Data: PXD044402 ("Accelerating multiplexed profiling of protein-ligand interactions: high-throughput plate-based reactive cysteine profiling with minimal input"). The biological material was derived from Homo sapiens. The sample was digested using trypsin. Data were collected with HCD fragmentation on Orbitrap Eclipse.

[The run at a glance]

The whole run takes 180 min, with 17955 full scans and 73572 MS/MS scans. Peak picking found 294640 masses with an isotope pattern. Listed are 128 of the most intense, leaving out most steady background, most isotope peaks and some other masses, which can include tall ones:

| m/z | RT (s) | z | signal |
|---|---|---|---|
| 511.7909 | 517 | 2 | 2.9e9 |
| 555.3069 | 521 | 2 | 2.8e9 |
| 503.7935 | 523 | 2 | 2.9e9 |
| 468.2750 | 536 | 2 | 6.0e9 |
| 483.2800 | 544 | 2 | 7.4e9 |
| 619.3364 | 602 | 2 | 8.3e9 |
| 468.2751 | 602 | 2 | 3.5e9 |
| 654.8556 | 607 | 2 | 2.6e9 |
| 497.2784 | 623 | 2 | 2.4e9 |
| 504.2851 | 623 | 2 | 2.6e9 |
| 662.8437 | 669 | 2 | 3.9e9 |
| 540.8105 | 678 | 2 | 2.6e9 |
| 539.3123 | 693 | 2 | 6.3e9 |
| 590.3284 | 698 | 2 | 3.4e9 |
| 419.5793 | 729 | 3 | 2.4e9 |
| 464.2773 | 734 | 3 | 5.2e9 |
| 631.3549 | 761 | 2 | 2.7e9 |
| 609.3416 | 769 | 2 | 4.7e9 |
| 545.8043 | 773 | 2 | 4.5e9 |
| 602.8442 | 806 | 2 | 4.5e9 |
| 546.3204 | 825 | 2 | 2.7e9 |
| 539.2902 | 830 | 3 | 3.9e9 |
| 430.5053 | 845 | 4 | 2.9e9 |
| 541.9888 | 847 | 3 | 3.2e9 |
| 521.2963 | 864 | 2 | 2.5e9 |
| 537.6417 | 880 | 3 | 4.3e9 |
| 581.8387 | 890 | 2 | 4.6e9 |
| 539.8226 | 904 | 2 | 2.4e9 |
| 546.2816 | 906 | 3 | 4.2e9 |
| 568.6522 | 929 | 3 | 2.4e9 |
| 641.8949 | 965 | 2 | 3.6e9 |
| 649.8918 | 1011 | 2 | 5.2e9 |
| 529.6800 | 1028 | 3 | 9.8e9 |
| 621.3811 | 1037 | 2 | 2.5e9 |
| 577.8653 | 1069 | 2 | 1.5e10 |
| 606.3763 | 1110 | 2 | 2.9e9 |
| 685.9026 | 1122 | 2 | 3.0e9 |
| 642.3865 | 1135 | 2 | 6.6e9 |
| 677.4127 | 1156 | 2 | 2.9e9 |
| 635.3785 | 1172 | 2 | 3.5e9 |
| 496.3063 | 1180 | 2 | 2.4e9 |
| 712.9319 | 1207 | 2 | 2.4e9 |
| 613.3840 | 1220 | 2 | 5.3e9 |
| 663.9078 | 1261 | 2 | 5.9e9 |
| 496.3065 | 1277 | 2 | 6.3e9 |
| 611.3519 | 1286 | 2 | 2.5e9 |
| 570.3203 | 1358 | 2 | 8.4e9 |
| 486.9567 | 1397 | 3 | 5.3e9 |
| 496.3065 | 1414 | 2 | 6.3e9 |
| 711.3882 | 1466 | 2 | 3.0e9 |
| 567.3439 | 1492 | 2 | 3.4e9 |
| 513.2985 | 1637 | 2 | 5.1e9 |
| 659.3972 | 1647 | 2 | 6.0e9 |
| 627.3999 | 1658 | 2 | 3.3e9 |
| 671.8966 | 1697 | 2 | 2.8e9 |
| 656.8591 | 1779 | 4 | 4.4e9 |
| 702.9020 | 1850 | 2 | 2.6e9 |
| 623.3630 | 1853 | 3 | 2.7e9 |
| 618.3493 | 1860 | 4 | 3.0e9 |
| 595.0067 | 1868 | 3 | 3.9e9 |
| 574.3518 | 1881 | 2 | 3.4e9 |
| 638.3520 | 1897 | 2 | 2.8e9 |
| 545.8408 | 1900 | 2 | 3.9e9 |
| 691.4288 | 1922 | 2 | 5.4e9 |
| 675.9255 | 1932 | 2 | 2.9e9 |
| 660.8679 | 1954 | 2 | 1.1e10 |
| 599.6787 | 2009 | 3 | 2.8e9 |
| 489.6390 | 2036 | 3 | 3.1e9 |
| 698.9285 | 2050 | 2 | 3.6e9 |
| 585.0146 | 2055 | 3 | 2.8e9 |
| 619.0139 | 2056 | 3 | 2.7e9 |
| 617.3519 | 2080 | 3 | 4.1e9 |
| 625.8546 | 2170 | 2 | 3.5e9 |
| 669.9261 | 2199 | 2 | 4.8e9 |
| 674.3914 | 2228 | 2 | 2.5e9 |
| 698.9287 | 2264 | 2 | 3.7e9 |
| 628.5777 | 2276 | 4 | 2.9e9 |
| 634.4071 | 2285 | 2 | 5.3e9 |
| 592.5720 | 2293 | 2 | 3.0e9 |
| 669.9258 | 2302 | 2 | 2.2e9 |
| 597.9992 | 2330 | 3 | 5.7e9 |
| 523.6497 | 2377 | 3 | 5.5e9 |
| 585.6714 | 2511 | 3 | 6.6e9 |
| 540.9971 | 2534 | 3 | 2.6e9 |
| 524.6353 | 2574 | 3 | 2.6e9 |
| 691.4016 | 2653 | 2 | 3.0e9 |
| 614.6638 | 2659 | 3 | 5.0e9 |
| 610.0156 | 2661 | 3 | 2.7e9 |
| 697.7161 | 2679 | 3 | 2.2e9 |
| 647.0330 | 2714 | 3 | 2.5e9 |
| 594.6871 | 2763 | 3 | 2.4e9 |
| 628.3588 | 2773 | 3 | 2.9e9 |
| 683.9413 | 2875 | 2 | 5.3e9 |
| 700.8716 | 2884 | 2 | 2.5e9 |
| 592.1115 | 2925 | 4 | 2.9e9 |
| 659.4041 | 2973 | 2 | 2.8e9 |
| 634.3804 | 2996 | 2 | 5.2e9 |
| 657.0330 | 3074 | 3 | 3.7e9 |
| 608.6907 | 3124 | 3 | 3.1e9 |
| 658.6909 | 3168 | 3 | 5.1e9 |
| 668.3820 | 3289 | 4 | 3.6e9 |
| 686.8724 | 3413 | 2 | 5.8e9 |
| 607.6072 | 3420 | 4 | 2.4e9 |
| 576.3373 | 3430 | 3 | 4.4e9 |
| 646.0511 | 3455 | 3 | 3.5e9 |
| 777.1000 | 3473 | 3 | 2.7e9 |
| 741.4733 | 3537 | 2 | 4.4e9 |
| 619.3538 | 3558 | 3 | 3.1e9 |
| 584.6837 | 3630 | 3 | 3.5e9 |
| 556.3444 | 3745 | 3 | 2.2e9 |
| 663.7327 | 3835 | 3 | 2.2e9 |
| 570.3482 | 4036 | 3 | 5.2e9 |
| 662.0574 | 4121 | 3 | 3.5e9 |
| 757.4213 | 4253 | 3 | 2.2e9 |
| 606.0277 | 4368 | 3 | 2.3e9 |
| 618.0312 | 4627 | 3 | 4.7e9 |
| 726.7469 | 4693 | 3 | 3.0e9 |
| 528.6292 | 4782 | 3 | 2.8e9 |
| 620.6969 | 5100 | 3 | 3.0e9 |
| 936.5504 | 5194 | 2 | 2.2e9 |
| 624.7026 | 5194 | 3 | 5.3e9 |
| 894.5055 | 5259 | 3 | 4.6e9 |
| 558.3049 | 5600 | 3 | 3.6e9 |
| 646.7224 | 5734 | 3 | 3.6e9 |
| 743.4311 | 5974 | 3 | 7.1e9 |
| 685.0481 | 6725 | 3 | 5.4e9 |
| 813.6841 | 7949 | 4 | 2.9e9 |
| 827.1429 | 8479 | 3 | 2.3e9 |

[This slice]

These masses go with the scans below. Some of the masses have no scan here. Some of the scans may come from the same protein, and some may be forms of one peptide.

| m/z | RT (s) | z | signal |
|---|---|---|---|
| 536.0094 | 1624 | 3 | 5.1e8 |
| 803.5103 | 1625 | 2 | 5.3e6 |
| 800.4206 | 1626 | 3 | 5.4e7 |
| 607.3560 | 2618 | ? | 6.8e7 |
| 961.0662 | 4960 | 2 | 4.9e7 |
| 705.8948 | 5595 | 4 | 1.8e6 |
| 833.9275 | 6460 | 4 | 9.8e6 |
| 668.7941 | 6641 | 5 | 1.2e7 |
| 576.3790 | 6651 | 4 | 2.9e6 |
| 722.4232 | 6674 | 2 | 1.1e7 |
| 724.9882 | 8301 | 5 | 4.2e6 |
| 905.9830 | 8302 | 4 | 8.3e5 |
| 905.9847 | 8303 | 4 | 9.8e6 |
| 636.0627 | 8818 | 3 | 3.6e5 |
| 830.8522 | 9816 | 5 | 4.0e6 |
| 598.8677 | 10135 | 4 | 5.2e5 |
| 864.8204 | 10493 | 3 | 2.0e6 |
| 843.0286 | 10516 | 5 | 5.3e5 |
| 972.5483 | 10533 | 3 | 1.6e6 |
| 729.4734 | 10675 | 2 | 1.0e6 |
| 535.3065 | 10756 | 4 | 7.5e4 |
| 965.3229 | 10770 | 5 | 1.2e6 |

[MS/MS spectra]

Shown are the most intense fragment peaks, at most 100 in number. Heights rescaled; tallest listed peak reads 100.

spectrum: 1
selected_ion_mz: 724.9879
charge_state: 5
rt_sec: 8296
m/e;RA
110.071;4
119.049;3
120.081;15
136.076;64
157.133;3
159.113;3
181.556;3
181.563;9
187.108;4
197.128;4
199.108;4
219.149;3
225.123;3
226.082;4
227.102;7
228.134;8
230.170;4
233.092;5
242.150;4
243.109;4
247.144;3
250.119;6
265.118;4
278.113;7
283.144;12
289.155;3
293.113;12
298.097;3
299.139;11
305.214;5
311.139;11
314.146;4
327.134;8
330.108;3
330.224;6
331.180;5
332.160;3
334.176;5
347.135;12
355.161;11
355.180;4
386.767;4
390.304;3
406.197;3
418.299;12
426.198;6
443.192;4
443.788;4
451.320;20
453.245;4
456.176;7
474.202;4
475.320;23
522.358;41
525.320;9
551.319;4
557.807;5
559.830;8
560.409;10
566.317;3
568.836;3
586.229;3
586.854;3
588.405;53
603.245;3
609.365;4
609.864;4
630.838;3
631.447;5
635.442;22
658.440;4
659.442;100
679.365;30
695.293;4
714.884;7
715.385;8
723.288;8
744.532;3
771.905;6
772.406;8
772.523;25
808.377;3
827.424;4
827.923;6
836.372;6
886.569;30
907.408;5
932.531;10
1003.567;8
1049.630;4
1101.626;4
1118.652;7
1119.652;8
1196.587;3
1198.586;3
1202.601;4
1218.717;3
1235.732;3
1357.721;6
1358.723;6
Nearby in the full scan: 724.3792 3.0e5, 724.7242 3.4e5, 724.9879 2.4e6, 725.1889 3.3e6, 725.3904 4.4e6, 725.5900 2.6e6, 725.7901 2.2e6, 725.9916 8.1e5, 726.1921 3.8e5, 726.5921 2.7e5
Peptide call: [TMTpro]-LGLALNYSVFYYEIQNAPEQAC[Carbamidomethyl]HLAK[TMTpro]
Reliability: 0.99
Runners-up: n/a
From: 14-3-3 protein gamma (YWHAG, P61981)
Assigned peaks: y1 451.320, y2 522.358, y3 635.442, y5 932.531, y6 1003.567, y7 2+ 566.317, y8 2+ 630.838, y9 1357.721, y9 2+ 679.365, y9 3+ 453.245, y10 2+ 714.884, y11 2+ 771.905, b1 418.299, b2 475.320, b3 588.405, b4 659.442, b5 772.523, b6 886.569, b7 1049.630, b9 1235.732, y7-NH3 2+ 557.807, y12-NH3 2+ 827.424, b8-H2O 1118.652, b9-NH3 1218.717, a1 390.304, a3 560.409, a4 631.447, a5 744.532, internal SV-CO 159.113, internal SV 187.108, internal PE-CO 199.108, internal VF-CO 219.149, internal PE 227.102, internal LN 228.134, internal IQ 242.150, internal QN 243.109, internal VF 247.144, internal NY-CO 250.119, internal YE-CO 265.118, internal NY 278.113, internal FY-CO 283.144, internal YE 293.113, internal C[Carbamidomethyl]H 298.097, internal YY-CO 299.139, internal FY 311.139, internal QNA 314.146, internal YY 327.134, internal SVF 334.176, internal PEQ 355.161, internal YEI 406.197, internal APEQ 426.198, internal YYE 456.176, internal FYY 474.202, internal PEQAC[Carbamidomethyl] 586.229, internal FYYE 603.245, internal PEQAC[Carbamidomethyl]H 723.288, Imm-H 110.071, Imm-F 120.081, Imm-Y 136.076, whole tag 305.214, y10 2+ isotope 715.385, y11 2+ isotope 772.406, y12-NH3 2+ isotope 827.923, b8-H2O isotope 1119.652, y9 isotope 1358.723

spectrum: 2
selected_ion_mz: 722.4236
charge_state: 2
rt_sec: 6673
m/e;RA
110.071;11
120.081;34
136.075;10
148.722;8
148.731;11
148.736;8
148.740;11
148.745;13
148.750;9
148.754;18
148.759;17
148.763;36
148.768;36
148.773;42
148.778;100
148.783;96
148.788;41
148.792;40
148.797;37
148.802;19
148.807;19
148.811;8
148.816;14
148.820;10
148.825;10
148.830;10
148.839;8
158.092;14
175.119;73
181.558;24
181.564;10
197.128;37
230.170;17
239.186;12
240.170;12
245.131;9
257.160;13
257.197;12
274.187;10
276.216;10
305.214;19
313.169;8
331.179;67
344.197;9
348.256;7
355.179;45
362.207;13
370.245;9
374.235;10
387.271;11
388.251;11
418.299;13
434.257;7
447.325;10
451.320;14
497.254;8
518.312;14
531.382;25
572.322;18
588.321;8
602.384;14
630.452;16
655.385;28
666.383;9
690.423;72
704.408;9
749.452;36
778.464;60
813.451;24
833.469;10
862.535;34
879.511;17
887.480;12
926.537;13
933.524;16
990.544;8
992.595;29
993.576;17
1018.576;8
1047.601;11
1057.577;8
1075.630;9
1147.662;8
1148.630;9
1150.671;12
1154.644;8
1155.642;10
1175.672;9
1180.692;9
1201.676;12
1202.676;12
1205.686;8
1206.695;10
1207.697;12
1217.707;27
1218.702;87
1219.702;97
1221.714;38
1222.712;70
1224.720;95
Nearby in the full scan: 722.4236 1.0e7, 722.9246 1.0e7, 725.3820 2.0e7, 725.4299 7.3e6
Peptide call: [TMTpro]-M[Oxidation]LTFLMLVR
Reliability: 0.99
Runners-up: n/a
From: Cullin-associated NEDD8-dissociated protein 1 (CAND1, Q86VP6)
Assigned peaks: y1 175.119, y2 274.187, y3 387.271, y4 518.312, y6 778.464, y7 879.511, y8 992.595, b3 666.383, b4 813.451, b5 926.537, b6 1057.577, y1-NH3 158.092, y2-NH3 257.160, y3-NH3 370.245, b3-CH4SO 602.384, b4-CH4SO 749.452, b5-CH4SO 862.535, b6-CH4SO 993.576, precursor-CH4SO 2+ 690.423, Imm-F 120.081, whole tag 305.214

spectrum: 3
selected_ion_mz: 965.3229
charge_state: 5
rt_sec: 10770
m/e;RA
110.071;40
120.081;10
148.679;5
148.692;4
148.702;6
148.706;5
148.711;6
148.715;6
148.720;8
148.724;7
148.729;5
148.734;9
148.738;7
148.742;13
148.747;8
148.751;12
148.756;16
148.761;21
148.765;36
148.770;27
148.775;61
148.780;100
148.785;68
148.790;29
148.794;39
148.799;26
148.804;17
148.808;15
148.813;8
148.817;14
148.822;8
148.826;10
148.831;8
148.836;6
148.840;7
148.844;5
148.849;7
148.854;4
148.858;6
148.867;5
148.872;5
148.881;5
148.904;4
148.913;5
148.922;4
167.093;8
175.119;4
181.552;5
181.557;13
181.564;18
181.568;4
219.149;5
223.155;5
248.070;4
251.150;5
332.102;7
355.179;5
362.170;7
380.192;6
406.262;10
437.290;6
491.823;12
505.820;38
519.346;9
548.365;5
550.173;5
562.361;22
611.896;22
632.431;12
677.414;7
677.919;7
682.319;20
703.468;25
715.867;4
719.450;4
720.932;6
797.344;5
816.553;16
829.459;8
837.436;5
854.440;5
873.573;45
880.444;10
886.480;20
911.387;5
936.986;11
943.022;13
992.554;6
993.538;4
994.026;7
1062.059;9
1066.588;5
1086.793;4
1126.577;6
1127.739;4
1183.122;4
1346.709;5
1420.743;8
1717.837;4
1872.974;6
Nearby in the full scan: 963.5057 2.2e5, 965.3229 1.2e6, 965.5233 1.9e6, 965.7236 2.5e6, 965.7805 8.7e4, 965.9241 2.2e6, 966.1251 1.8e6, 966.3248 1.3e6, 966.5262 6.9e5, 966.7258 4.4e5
Peptide call: [TMTpro]-TIIALGHLVMSC[Carbamidomethyl]GNIVFVDLIEHLLSELSK[TMTpro]NDSMSTTR
Reliability: 0.99
Runners-up: n/a
From: Cullin-associated NEDD8-dissociated protein 1 (CAND1, Q86VP6)
Assigned peaks: y1 175.119, y6 682.319, y7 797.344, y8 911.387, y10 2+ 715.867, y13 2+ 880.444, y14 1872.974, y14 2+ 936.986, y16 2+ 1062.059, y17 2+ 1126.577, y18 2+ 1183.122, y21 2+ 1346.709, b1 406.262, b2 519.346, b3 632.431, b4 703.468, b5 816.553, b6 873.573, b7 2+ 505.820, b8 2+ 562.361, b9 2+ 611.896, b10 2+ 677.414, b11 2+ 720.932, b13 2+ 829.459, b14 2+ 886.480, b15 2+ 943.022, b16 2+ 992.554, internal C[Carbamidomethyl]GN 332.102, internal FVD 362.170, internal IEH 380.192, Imm-H 110.071, Imm-F 120.081, b10 2+ isotope 677.919

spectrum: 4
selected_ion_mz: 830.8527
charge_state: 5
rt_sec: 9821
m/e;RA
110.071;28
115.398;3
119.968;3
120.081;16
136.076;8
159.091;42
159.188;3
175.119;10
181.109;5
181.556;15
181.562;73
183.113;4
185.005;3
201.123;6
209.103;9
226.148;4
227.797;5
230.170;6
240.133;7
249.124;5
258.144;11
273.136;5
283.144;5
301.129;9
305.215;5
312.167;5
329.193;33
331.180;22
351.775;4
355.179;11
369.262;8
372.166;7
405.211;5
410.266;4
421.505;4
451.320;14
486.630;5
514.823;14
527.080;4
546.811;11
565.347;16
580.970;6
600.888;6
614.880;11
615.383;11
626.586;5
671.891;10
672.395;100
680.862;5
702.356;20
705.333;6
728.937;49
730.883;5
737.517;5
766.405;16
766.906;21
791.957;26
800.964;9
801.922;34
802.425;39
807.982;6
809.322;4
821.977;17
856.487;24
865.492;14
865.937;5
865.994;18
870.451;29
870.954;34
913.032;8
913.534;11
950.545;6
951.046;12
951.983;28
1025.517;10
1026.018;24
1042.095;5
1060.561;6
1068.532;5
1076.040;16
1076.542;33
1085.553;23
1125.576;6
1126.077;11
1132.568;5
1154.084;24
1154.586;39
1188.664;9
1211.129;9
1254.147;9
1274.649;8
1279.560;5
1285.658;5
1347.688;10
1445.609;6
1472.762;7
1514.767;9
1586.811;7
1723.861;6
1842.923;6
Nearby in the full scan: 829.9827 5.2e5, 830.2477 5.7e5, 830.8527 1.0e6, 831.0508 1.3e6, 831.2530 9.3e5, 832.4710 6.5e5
Peptide call: [TMTpro]-K[TMTpro]YGATVDLWSIGVTFYHAATGSLPFRPFEGPR at M+1
Reliability: 0.99
Runners-up: n/a
From: Serine/threonine-protein kinase TBK1 (TBK1, Q9UHD2)
Assigned peaks: y1 175.119, y3 329.193, y6 702.356, y13 2+ 730.883, y14 2+ 766.405, y15 2+ 801.922, y16 2+ 870.451, y17 2+ 951.983, y18 2+ 1025.517, y19 2+ 1076.040, y20 2+ 1125.576, y21 2+ 1154.084, y23 2+ 1254.147, b1 737.517, b1 2+ 369.262, b4 2+ 514.823, b5 2+ 565.347, b6 2+ 614.880, b7 2+ 672.395, b8 2+ 728.937, b9 2+ 821.977, b10 2+ 865.492, b12 2+ 950.545, y3-NH3 312.167, y9-NH3 1085.553, y11-NH3 1285.658, y14-NH3 1514.767, b10-H2O 2+ 856.487, b11-H2O 2+ 913.032, b14-NH3 2+ 1042.095, internal HA-CO 181.109, internal TV-H2O 183.113, internal TV 201.123, internal HA 209.103, internal SIG-H2O 240.133, internal TF 249.124, internal SIG 258.144, internal YH-CO 273.136, internal YH 301.129, internal YHA 372.166, internal GVTF 405.211, Imm-H 110.071, Imm-F 120.081, Imm-Y 136.076, Imm-W 159.091, whole tag 305.215, b6 2+ isotope 615.383, y14 2+ isotope 766.906, y15 2+ isotope 802.425, b10 2+ isotope 865.994, y16 2+ isotope 870.954, b11-H2O 2+ isotope 913.534, b12 2+ isotope 951.046, y18 2+ isotope 1026.018, y19 2+ isotope 1076.542, y20 2+ isotope 1126.077, y21 2+ isotope 1154.586

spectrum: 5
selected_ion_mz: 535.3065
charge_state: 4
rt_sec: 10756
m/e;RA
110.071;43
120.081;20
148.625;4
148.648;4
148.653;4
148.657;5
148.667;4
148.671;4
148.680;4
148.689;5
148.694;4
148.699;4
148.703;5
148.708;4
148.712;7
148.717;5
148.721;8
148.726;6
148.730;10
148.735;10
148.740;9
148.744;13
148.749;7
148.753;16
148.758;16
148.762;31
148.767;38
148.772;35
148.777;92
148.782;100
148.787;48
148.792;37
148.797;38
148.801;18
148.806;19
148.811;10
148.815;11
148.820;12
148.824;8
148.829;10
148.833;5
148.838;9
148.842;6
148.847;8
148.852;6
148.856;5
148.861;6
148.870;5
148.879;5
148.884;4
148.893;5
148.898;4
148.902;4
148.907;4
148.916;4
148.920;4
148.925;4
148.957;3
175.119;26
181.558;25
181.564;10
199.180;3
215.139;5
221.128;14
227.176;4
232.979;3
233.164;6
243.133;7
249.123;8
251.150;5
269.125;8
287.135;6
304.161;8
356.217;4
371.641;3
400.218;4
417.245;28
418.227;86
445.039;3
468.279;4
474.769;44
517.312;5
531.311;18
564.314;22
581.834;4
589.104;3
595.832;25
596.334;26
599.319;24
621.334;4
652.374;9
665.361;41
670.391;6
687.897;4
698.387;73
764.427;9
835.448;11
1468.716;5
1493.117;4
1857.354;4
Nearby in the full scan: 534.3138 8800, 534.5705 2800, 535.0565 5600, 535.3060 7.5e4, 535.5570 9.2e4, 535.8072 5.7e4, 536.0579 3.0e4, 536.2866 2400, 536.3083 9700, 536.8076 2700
Peptide call: [TMTpro]-YMVHLLELAVTFIER
Reliability: 0.99
Runners-up: n/a
From: HAUS augmin-like complex subunit 2 (HAUS2, Q9NVX0)
Assigned peaks: y1 175.119, y2 304.161, y3 417.245, y4 564.314, y5 665.361, y6 764.427, b1 468.279, b2 599.319, b3 698.387, b4 835.448, b4 2+ 418.227, b5 2+ 474.769, b6 2+ 531.311, b7 2+ 595.832, b8 2+ 652.374, b9 2+ 687.897, y2-NH3 287.135, y3-NH3 400.218, a3 670.391, internal LLE 356.217, Imm-H 110.071, Imm-F 120.081, b7 2+ isotope 596.334

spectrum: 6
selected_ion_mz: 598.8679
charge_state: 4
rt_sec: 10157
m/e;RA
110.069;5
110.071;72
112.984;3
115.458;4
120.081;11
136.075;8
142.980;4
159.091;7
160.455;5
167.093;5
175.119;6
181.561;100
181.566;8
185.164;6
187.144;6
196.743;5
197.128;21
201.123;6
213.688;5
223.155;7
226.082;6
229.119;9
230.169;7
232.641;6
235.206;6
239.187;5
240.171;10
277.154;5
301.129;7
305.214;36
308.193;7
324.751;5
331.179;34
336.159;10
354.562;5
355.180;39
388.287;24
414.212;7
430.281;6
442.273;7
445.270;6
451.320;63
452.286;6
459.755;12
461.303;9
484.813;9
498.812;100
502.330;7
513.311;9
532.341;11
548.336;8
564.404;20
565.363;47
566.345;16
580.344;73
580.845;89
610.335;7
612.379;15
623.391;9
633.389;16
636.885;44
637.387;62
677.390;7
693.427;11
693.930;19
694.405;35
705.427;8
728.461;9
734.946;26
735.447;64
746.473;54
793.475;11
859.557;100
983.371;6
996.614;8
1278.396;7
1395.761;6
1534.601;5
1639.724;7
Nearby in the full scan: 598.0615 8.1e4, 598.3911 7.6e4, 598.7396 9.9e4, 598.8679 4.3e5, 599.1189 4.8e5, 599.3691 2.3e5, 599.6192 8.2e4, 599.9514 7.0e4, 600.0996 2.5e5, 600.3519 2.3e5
Peptide call: [TMTpro]-NITLLHYLITIVENK[TMTpro]
Reliability: 0.99
Runners-up: n/a
From: Disheveled-associated activator of morphogenesis 1 (DAAM1, Q9Y4D1)
Assigned peaks: y1 451.320, y2 565.363, y3 694.405, y4 793.475, b2 532.341, b3 633.389, b4 746.473, b5 859.557, b6 996.614, b6 2+ 498.812, b7 2+ 580.344, b8 2+ 636.885, b9 2+ 693.427, y2-NH3 548.336, y5-NH3 2+ 445.270, b4-H2O 728.461, b10-H2O 2+ 734.946, internal VE-CO 201.123, internal VE 229.119, internal YL 277.154, internal HY 301.129, internal LHY 414.212, Imm-H 110.071, Imm-Y 136.075, whole tag 305.214, b7 2+ isotope 580.845, b8 2+ isotope 637.387, b9 2+ isotope 693.930

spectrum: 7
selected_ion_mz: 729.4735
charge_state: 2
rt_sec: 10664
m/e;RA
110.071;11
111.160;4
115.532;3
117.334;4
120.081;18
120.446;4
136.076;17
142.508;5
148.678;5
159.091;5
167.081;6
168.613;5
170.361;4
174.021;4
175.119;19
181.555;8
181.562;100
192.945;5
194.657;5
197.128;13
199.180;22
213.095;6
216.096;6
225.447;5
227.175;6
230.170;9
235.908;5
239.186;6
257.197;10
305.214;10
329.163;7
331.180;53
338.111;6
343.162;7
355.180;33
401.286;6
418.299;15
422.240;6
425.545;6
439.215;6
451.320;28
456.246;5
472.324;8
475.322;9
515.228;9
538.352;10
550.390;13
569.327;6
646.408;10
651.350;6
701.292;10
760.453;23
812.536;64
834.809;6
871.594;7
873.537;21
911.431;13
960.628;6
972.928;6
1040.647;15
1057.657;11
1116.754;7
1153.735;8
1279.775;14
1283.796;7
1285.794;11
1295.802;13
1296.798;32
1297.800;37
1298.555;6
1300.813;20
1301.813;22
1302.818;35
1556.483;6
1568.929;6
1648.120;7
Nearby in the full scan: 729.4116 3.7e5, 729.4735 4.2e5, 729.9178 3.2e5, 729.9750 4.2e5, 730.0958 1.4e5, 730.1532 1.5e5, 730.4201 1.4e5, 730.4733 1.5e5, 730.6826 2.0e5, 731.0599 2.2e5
Peptide call: [TMTpro]-LLDNLLALIR
Reliability: 0.99
Runners-up: n/a
From: Exportin-5 (XPO5, Q9HAV4)
Assigned peaks: y1 175.119, y3 401.286, y4 472.324, y7 812.536, y9 1040.647, b1 418.299, b3 646.408, b4 760.453, b5 873.537, b7 1057.657, internal LDN 343.162, internal LDNL 456.246, whole tag 305.214

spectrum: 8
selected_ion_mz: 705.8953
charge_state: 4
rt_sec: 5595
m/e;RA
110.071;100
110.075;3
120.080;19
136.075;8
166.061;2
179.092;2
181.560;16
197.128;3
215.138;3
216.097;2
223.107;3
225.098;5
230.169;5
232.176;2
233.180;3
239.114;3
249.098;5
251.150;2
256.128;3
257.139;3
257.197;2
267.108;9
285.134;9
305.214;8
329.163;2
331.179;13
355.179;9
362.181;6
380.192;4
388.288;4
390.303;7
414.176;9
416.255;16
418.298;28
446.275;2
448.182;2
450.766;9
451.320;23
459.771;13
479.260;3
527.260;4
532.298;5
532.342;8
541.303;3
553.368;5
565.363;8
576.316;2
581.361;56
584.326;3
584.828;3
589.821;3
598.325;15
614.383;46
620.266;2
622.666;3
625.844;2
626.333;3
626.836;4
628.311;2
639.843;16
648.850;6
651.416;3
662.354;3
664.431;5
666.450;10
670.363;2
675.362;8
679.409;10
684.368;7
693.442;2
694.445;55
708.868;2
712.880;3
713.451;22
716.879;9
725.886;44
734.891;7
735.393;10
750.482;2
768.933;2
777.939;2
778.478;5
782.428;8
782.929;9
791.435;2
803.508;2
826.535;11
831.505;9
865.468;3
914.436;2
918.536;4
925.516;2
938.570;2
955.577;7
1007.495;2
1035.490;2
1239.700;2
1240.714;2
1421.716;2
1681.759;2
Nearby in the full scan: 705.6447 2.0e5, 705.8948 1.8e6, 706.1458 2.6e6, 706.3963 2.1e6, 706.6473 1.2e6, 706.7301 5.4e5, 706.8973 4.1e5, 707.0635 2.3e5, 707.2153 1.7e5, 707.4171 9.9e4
Peptide call: [TMTpro]-IYIHSYNTATIFHELVYK[TMTpro]
Reliability: 0.99
Runners-up: n/a
From: Serine/threonine-protein kinase TBK1 (TBK1, Q9UHD2)
Assigned peaks: y1 451.320, y2 614.383, y3 713.451, y4 826.535, y5 955.577, y7 1239.700, b1 418.298, b2 581.361, b3 694.445, b4 831.505, b4 2+ 416.255, b5 918.536, b5 2+ 459.771, b6 2+ 541.303, b7 2+ 598.325, b8 2+ 648.850, b9 2+ 684.368, b10 2+ 734.891, b11 2+ 791.435, b13 3+ 622.666, b5-H2O 2+ 450.766, b6-H2O 2+ 532.298, b8-H2O 2+ 639.843, b9-H2O 2+ 675.362, b10-H2O 2+ 725.886, b11-H2O 2+ 782.428, a1 390.303, a2 553.368, a3 666.450, a4 803.508, internal TI-H2O 197.128, internal TI 215.138, internal NT 216.097, internal HS 225.098, internal HE-CO 239.114, internal HE-H2O 249.098, internal IH 251.150, internal FH-CO 257.139, internal HE 267.108, internal FH 285.134, internal HEL-H2O 362.181, internal HEL 380.192, internal FHE 414.176, internal HELV 479.260, internal IFHE 527.260, Imm-H 110.071, Imm-F 120.080, Imm-Y 136.075, whole tag 305.214, b10 2+ isotope 735.393, b11-H2O 2+ isotope 782.929, y7 isotope 1240.714

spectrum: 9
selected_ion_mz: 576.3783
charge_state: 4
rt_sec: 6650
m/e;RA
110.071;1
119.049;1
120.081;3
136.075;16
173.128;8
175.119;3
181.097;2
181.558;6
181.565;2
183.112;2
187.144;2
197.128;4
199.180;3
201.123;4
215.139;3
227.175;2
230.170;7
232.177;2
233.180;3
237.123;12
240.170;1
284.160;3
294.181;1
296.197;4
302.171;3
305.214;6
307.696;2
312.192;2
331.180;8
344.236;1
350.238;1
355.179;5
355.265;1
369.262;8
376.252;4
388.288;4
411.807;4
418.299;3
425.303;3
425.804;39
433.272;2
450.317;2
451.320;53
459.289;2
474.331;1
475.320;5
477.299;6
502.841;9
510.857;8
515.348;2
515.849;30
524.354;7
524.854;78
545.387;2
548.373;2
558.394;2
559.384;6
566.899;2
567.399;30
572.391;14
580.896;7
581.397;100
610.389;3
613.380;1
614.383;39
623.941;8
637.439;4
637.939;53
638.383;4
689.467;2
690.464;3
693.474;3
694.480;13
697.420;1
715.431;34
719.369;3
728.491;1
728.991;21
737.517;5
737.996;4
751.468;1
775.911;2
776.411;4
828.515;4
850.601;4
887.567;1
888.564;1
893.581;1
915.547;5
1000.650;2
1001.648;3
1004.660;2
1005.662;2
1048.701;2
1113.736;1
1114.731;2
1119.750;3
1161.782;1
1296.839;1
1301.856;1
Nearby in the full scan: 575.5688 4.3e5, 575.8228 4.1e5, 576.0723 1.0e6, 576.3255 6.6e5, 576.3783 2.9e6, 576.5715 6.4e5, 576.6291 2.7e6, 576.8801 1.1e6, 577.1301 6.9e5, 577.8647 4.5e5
Peptide call: [TMTpro]-K[TMTpro]IPTIILSITYK[TMTpro]
Reliability: 0.99
Runners-up: n/a
From: Ankyrin repeat and SAM domain-containing protein 1A (ANKS1A, Q92625)
Assigned peaks: y1 451.320, y2 614.383, y2 2+ 307.696, y3 715.431, y4 828.515, y5 915.547, b1 737.517, b1 2+ 369.262, b2 850.601, b2 2+ 425.804, b3 2+ 474.331, b4 1048.701, b4 2+ 524.854, b5 1161.782, b5 2+ 581.397, b6 2+ 637.939, b7 2+ 694.480, b8 2+ 737.996, y3-H2O 697.420, b4-H2O 2+ 515.849, b5-H2O 2+ 572.391, b8-H2O 2+ 728.991, internal LS-CO 173.128, internal LS-H2O 183.112, internal TI-CO 187.144, internal TI-H2O 197.128, internal II-CO 199.180, internal LS 201.123, internal TI 215.139, internal II 227.175, internal SIT-H2O 284.160, internal IPT-H2O 294.181, internal SIT 302.171, internal IPT 312.192, Imm-Y 136.075, whole tag 305.214

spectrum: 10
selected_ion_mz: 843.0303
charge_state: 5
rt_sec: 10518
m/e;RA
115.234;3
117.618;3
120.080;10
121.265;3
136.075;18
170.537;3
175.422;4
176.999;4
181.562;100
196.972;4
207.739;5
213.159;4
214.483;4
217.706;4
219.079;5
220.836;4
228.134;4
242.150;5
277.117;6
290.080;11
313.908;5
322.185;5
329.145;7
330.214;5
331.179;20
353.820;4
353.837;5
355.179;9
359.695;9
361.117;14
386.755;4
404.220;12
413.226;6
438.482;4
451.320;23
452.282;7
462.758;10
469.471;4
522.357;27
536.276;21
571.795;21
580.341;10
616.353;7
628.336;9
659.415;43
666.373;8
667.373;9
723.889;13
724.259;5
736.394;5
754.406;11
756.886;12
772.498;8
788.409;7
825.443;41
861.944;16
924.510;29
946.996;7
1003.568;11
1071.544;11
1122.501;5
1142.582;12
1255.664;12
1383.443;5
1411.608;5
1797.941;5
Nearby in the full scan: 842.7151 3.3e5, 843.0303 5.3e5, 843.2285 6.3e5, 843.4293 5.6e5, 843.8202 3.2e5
Peptide call: [TMTpro]-FQSSAVM[Oxidation]ALQEAC[Carbamidomethyl]EAYLVGLFEDTNLC[Carbamidomethyl]AIHAK[TMTpro]
Reliability: 0.99
Runners-up: n/a
From: Histone H3.1 (H3C1, P68431)
Assigned peaks: y1 451.320, y2 522.357, y3 659.415, y3 2+ 330.214, y4 772.498, y4 2+ 386.755, y6 1003.568, y9 2+ 666.373, y10 2+ 723.889, y11 2+ 788.409, y12 2+ 861.944, y14 2+ 946.996, b1 452.282, b2 580.341, b3 667.373, b4 754.406, b5 825.443, b6 924.510, b7 1071.544, b8 1142.582, b9 1255.664, b4-H2O 736.394, internal LV 213.159, internal M[Oxidation]A 219.079, internal NL 228.134, internal LQ 242.150, internal FE 277.117, internal C[Carbamidomethyl]E 290.080, internal AIH 322.185, internal QEA 329.145, internal EAC[Carbamidomethyl] 361.117, Imm-F 120.080, Imm-Y 136.075

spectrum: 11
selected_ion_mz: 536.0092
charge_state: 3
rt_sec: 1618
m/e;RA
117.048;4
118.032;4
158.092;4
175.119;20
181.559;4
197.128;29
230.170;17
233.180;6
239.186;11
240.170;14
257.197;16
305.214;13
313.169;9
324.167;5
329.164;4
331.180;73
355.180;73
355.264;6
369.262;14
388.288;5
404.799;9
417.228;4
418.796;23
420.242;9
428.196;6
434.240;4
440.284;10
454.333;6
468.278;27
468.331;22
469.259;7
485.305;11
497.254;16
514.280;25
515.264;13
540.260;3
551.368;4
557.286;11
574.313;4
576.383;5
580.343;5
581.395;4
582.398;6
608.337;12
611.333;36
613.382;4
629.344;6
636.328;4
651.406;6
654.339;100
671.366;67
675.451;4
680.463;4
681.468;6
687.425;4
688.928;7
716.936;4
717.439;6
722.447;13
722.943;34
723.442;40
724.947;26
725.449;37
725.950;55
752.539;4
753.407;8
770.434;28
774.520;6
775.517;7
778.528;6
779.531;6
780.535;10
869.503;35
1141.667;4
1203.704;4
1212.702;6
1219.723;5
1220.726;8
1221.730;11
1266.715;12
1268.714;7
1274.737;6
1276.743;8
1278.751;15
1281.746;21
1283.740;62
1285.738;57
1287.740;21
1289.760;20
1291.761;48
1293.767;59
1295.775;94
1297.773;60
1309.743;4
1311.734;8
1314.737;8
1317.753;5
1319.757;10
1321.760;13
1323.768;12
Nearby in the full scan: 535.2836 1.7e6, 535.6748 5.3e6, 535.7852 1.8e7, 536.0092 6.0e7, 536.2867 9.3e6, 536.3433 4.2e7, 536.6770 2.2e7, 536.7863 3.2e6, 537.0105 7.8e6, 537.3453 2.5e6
Peptide call: [TMTpro]-K[TMTpro]VVHVPYR
Reliability: 0.85
Runners-up: n/a
From: Kinesin-like protein KIF21B (KIF21B, O75037)
Assigned peaks: y1 175.119, y5 671.366, y6 770.434, y7 869.503, b1 2+ 369.262, b2 2+ 418.796, b3 2+ 468.331, y1-NH3 158.092, y3-H2O 417.228, y5-NH3 654.339, y6-NH3 753.407, whole tag 305.214

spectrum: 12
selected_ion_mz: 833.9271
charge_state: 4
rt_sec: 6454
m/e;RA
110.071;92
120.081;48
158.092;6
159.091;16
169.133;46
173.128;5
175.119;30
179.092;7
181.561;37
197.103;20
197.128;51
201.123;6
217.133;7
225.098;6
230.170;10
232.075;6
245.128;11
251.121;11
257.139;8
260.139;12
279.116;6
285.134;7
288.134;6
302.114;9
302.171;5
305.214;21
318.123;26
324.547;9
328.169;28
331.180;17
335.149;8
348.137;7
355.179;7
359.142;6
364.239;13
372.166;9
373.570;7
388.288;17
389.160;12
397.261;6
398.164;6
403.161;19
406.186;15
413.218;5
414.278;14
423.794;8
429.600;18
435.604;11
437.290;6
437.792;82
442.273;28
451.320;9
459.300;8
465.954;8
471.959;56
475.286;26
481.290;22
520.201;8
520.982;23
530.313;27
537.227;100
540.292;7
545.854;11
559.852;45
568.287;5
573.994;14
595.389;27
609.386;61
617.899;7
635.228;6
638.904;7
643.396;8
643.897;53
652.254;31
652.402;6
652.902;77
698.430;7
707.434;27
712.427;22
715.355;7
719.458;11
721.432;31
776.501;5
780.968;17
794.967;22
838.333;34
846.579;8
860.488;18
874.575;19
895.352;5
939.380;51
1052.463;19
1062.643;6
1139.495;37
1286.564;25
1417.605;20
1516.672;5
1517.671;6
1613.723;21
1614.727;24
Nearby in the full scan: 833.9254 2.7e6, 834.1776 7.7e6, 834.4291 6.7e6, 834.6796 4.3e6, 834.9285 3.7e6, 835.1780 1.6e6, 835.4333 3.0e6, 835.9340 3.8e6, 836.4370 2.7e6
Peptide call: [TMTpro]-HK[TMTpro]PFVSHFMPVMFSLTWDMAC[Carbamidomethyl]R
Reliability: 0.99
Runners-up: n/a
From: Elongation factor Tu, mitochondrial (TUFM, P49411)
Assigned peaks: y1 175.119, y2 335.149, y3 406.186, y4 537.227, y5 652.254, y6 838.333, y7 939.380, y8 1052.463, y9 1139.495, y10 1286.564, y11 1417.605, y12 1516.672, y13 1613.723, b1 442.273, b2 874.575, b2 2+ 437.792, b3 3+ 324.547, b4 2+ 559.852, b4 3+ 373.570, b5 2+ 609.386, b6 2+ 652.902, b6 3+ 435.604, b7 2+ 721.432, b7 3+ 481.290, b8 2+ 794.967, b8 3+ 530.313, b9 2+ 860.488, b9 3+ 573.994, y1-NH3 158.092, y2-NH3 318.123, y3-NH3 389.160, y4-NH3 520.201, y5-NH3 635.228, b6-H2O 2+ 643.897, b7-H2O 2+ 712.427, a1 414.278, a2 846.579, internal PV-CO 169.133, internal SL-CO 173.128, internal SH-CO 197.103, internal PV 197.128, internal SL 201.123, internal PF-CO 217.133, internal SH 225.098, internal AC[Carbamidomethyl] 232.075, internal PF 245.128, internal FM-CO 251.121, internal HF-CO 257.139, internal TW-CO 260.139, internal FM 279.116, internal HF 285.134, internal TW 288.134, internal WD 302.114, internal SLT 302.171, internal MPV 328.169, internal SHF 372.166, internal TWD 403.161, internal PFVSH 568.287, internal PFVSHF 715.355, internal K[TMTpro]PFV 776.501, Imm-H 110.071, Imm-F 120.081, Imm-W 159.091, whole tag 305.214, y12 isotope 1517.671, y13 isotope 1614.727

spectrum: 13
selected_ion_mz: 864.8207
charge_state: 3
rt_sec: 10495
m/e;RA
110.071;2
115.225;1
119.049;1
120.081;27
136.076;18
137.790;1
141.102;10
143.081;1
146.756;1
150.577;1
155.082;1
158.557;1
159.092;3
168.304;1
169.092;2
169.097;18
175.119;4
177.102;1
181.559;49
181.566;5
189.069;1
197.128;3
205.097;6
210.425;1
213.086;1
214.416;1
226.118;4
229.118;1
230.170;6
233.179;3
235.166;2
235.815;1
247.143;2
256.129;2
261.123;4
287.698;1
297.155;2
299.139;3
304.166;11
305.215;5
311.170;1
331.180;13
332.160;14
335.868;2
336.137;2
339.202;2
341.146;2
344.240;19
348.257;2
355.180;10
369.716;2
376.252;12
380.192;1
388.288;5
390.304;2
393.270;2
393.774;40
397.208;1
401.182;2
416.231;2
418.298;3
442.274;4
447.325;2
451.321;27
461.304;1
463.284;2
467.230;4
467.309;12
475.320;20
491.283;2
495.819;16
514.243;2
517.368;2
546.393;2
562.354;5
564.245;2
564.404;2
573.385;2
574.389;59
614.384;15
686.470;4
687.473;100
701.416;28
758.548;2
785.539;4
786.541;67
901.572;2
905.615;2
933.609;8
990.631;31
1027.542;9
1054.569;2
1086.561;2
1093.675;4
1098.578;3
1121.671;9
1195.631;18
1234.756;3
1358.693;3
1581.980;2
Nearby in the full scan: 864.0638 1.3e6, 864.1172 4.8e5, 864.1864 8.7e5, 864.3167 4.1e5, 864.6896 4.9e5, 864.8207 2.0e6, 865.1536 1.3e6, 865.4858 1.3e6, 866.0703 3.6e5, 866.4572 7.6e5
Peptide call: [TMTpro]-AVVLVFGMLYPAYYSYK[TMTpro]
Reliability: 0.99
Runners-up: n/a
From: Receptor expression-enhancing protein 3 (REEP3, Q6NUK4)
Assigned peaks: y1 451.321, y2 614.384, y3 701.416, y5 1027.542, y6 1098.578, y7 1195.631, y8 1358.693, b1 376.252, b2 475.320, b3 574.389, b4 687.473, b5 786.541, b6 933.609, b7 990.631, b8 1121.671, b9 1234.756, a1 348.257, a2 447.325, a3 546.393, a5 758.548, a6 905.615, a8 1093.675, internal PA-CO 141.102, internal PA 169.097, internal FG-CO 177.102, internal GM 189.069, internal FG 205.097, internal VF 247.143, internal YP 261.123, internal VFG 304.166, internal YPA 332.160, internal FGM 336.137, Imm-F 120.081, Imm-Y 136.076, whole tag 305.215

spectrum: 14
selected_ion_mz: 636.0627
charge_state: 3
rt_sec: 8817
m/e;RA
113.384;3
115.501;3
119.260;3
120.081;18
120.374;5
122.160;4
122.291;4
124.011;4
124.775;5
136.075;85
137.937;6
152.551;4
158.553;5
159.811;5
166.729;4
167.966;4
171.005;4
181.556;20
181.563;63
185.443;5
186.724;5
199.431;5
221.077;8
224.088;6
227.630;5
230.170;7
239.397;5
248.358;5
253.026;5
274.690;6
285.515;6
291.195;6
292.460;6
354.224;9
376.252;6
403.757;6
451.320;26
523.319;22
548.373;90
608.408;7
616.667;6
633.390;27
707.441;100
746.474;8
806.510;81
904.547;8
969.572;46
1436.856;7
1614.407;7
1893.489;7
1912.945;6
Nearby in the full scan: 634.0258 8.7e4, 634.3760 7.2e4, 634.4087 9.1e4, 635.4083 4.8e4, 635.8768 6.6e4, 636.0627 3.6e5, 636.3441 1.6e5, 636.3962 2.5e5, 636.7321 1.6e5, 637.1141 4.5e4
Peptide call: [TMTpro]-AFIAVYYLLPK[TMTpro]
Reliability: 0.99
Runners-up: n/a
From: Cyclin-D1-binding protein 1 (CCNDBP1, O95273)
Assigned peaks: y1 451.320, y2 548.373, y2 2+ 274.690, b1 376.252, b2 523.319, b4 707.441, b5 806.510, b6 969.572, a3 608.408, Imm-F 120.081, Imm-Y 136.075

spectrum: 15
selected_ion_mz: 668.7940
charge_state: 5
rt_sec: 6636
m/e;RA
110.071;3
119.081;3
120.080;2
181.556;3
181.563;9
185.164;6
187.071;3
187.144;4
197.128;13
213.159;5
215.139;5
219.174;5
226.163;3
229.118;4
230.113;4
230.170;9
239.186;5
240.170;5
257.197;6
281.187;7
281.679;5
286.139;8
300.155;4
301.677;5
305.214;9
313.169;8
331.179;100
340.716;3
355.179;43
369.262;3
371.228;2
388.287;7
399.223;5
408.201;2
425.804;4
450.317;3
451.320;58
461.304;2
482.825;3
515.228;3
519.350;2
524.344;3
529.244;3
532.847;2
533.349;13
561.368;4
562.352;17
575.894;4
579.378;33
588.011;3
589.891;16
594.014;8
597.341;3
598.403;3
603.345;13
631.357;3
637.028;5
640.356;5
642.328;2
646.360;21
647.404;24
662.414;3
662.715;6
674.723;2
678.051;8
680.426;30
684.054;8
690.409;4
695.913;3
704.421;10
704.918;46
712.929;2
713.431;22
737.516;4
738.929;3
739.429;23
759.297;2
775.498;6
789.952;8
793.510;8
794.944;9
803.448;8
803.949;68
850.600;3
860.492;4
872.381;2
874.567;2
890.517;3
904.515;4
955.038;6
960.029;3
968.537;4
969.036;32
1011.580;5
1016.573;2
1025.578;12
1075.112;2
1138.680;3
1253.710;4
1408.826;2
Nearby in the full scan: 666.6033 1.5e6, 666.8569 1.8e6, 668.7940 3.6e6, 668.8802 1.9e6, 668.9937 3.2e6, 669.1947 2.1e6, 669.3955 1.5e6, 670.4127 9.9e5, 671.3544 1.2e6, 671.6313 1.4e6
Peptide call: unassigned

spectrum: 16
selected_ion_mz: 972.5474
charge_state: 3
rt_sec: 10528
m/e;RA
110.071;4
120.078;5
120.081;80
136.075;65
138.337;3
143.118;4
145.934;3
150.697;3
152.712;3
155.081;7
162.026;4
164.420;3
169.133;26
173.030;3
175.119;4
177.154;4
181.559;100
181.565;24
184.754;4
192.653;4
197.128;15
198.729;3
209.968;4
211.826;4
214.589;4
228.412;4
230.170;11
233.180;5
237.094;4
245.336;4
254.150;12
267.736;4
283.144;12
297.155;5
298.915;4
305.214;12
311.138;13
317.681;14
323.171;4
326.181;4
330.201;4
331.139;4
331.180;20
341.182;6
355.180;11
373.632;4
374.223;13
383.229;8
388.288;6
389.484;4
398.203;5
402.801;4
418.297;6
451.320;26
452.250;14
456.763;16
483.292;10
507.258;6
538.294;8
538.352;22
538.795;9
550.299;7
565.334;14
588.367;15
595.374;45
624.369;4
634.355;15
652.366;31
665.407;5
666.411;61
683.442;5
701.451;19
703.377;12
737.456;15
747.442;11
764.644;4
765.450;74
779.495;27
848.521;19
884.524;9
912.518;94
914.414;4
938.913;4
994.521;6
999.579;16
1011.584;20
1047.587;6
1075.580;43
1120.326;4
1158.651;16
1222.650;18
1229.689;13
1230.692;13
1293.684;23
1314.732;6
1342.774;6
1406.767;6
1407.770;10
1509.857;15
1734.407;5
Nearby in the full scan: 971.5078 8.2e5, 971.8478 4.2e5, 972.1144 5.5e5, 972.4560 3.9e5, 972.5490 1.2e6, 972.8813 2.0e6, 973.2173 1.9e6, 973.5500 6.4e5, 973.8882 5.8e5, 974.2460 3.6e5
Peptide call: [TMTpro]-M[Oxidation]LSIFYFAIPVGSGLGYIAGSK[TMTpro]
Reliability: 0.99
Runners-up: n/a
From: Protein spinster homolog 1 (SPNS1, Q9H2V7)
Assigned peaks: y1 451.320, y2 538.352, y3 595.374, y4 666.411, y5 779.495, y7 999.579, y13 1509.857, b1 452.250, b2 565.334, b3 652.366, b4 765.450, b5 912.518, b6 1075.580, b7 1222.650, b8 1293.684, b9 1406.767, b3-CH4SO 588.367, b3-H2O 634.355, b4-CH4SO 701.451, b4-H2O 747.442, b5-CH4SO 848.521, b6-CH4SO 1011.584, b7-CH4SO 1158.651, b8-CH4SO 1229.689, b9-CH4SO 1342.774, a3 624.369, a4 737.456, a5 884.524, a6 1047.587, internal PV-CO 169.133, internal PV 197.128, internal PVG 254.150, internal FY-CO 283.144, internal FY 311.138, internal PVGS 341.182, internal PVGSG 398.203, Imm-F 120.081, Imm-Y 136.075, whole tag 305.214, b8-CH4SO isotope 1230.692

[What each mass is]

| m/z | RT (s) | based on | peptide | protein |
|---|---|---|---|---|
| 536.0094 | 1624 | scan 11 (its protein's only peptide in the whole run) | [TMTpro]-K[TMTpro]VVHVPYR | KIF21B (rests on one peptide) |
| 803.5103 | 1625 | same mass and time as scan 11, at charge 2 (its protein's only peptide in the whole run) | [TMTpro]-K[TMTpro]VVHVPYR | KIF21B (rests on one peptide) |
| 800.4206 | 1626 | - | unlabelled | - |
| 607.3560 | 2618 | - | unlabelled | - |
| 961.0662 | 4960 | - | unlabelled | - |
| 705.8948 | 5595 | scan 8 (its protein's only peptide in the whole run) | [TMTpro]-IYIHSYNTATIFHELVYK[TMTpro] | TBK1 (rests on one peptide) |
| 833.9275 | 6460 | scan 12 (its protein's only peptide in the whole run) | [TMTpro]-HK[TMTpro]PFVSHFMPVMFSLTWDMAC[Carbamidomethyl]R | TUFM (rests on one peptide) |
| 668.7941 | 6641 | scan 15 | unlabelled | - |
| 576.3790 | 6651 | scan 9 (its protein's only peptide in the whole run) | [TMTpro]-K[TMTpro]IPTIILSITYK[TMTpro] | ANKS1A (rests on one peptide) |
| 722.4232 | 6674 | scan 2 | [TMTpro]-M[Oxidation]LTFLMLVR | CAND1 |
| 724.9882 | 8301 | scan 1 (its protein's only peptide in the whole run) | [TMTpro]-LGLALNYSVFYYEIQNAPEQAC[Carbamidomethyl]HLAK[TMTpro] | YWHAG (rests on one peptide) |
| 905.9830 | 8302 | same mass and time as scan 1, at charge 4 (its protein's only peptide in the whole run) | [TMTpro]-LGLALNYSVFYYEIQNAPEQAC[Carbamidomethyl]HLAK[TMTpro] | YWHAG (rests on one peptide) |
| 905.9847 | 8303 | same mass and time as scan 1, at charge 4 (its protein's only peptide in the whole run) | [TMTpro]-LGLALNYSVFYYEIQNAPEQAC[Carbamidomethyl]HLAK[TMTpro] | YWHAG (rests on one peptide) |
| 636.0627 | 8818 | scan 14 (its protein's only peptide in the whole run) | [TMTpro]-AFIAVYYLLPK[TMTpro] | CCNDBP1 (rests on one peptide) |
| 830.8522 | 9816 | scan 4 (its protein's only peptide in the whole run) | [TMTpro]-K[TMTpro]YGATVDLWSIGVTFYHAATGSLPFRPFEGPR at M+1 | TBK1 (rests on one peptide) |
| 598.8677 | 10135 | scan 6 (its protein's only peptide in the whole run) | [TMTpro]-NITLLHYLITIVENK[TMTpro] | DAAM1 (rests on one peptide) |
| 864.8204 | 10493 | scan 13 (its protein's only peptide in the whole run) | [TMTpro]-AVVLVFGMLYPAYYSYK[TMTpro] | REEP3 (rests on one peptide) |
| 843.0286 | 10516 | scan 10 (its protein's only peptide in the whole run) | [TMTpro]-FQSSAVM[Oxidation]ALQEAC[Carbamidomethyl]EAYLVGLFEDTNLC[Carbamidomethyl]AIHAK[TMTpro] | H3C1 (rests on one peptide) |
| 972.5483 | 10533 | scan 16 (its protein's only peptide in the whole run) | [TMTpro]-M[Oxidation]LSIFYFAIPVGSGLGYIAGSK[TMTpro] | SPNS1 (rests on one peptide) |
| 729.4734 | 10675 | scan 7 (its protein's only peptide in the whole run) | [TMTpro]-LLDNLLALIR | XPO5 (rests on one peptide) |
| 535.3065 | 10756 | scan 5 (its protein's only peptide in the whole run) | [TMTpro]-YMVHLLELAVTFIER | HAUS2 (rests on one peptide) |
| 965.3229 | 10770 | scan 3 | [TMTpro]-TIIALGHLVMSC[Carbamidomethyl]GNIVFVDLIEHLLSELSK[TMTpro]NDSMSTTR | CAND1 |

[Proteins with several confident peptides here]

- Scans 2 and 3: 2 peptides of Cullin-associated NEDD8-dissociated protein 1 (CAND1, Q86VP6). These scans cover residues 195-232 and 1121-1129 of its 1230 residues.
- Scans 4 and 8: 2 peptides of Serine/threonine-protein kinase TBK1 (TBK1, Q9UHD2). These scans cover residues 197-228 and 324-341 of its 729 residues.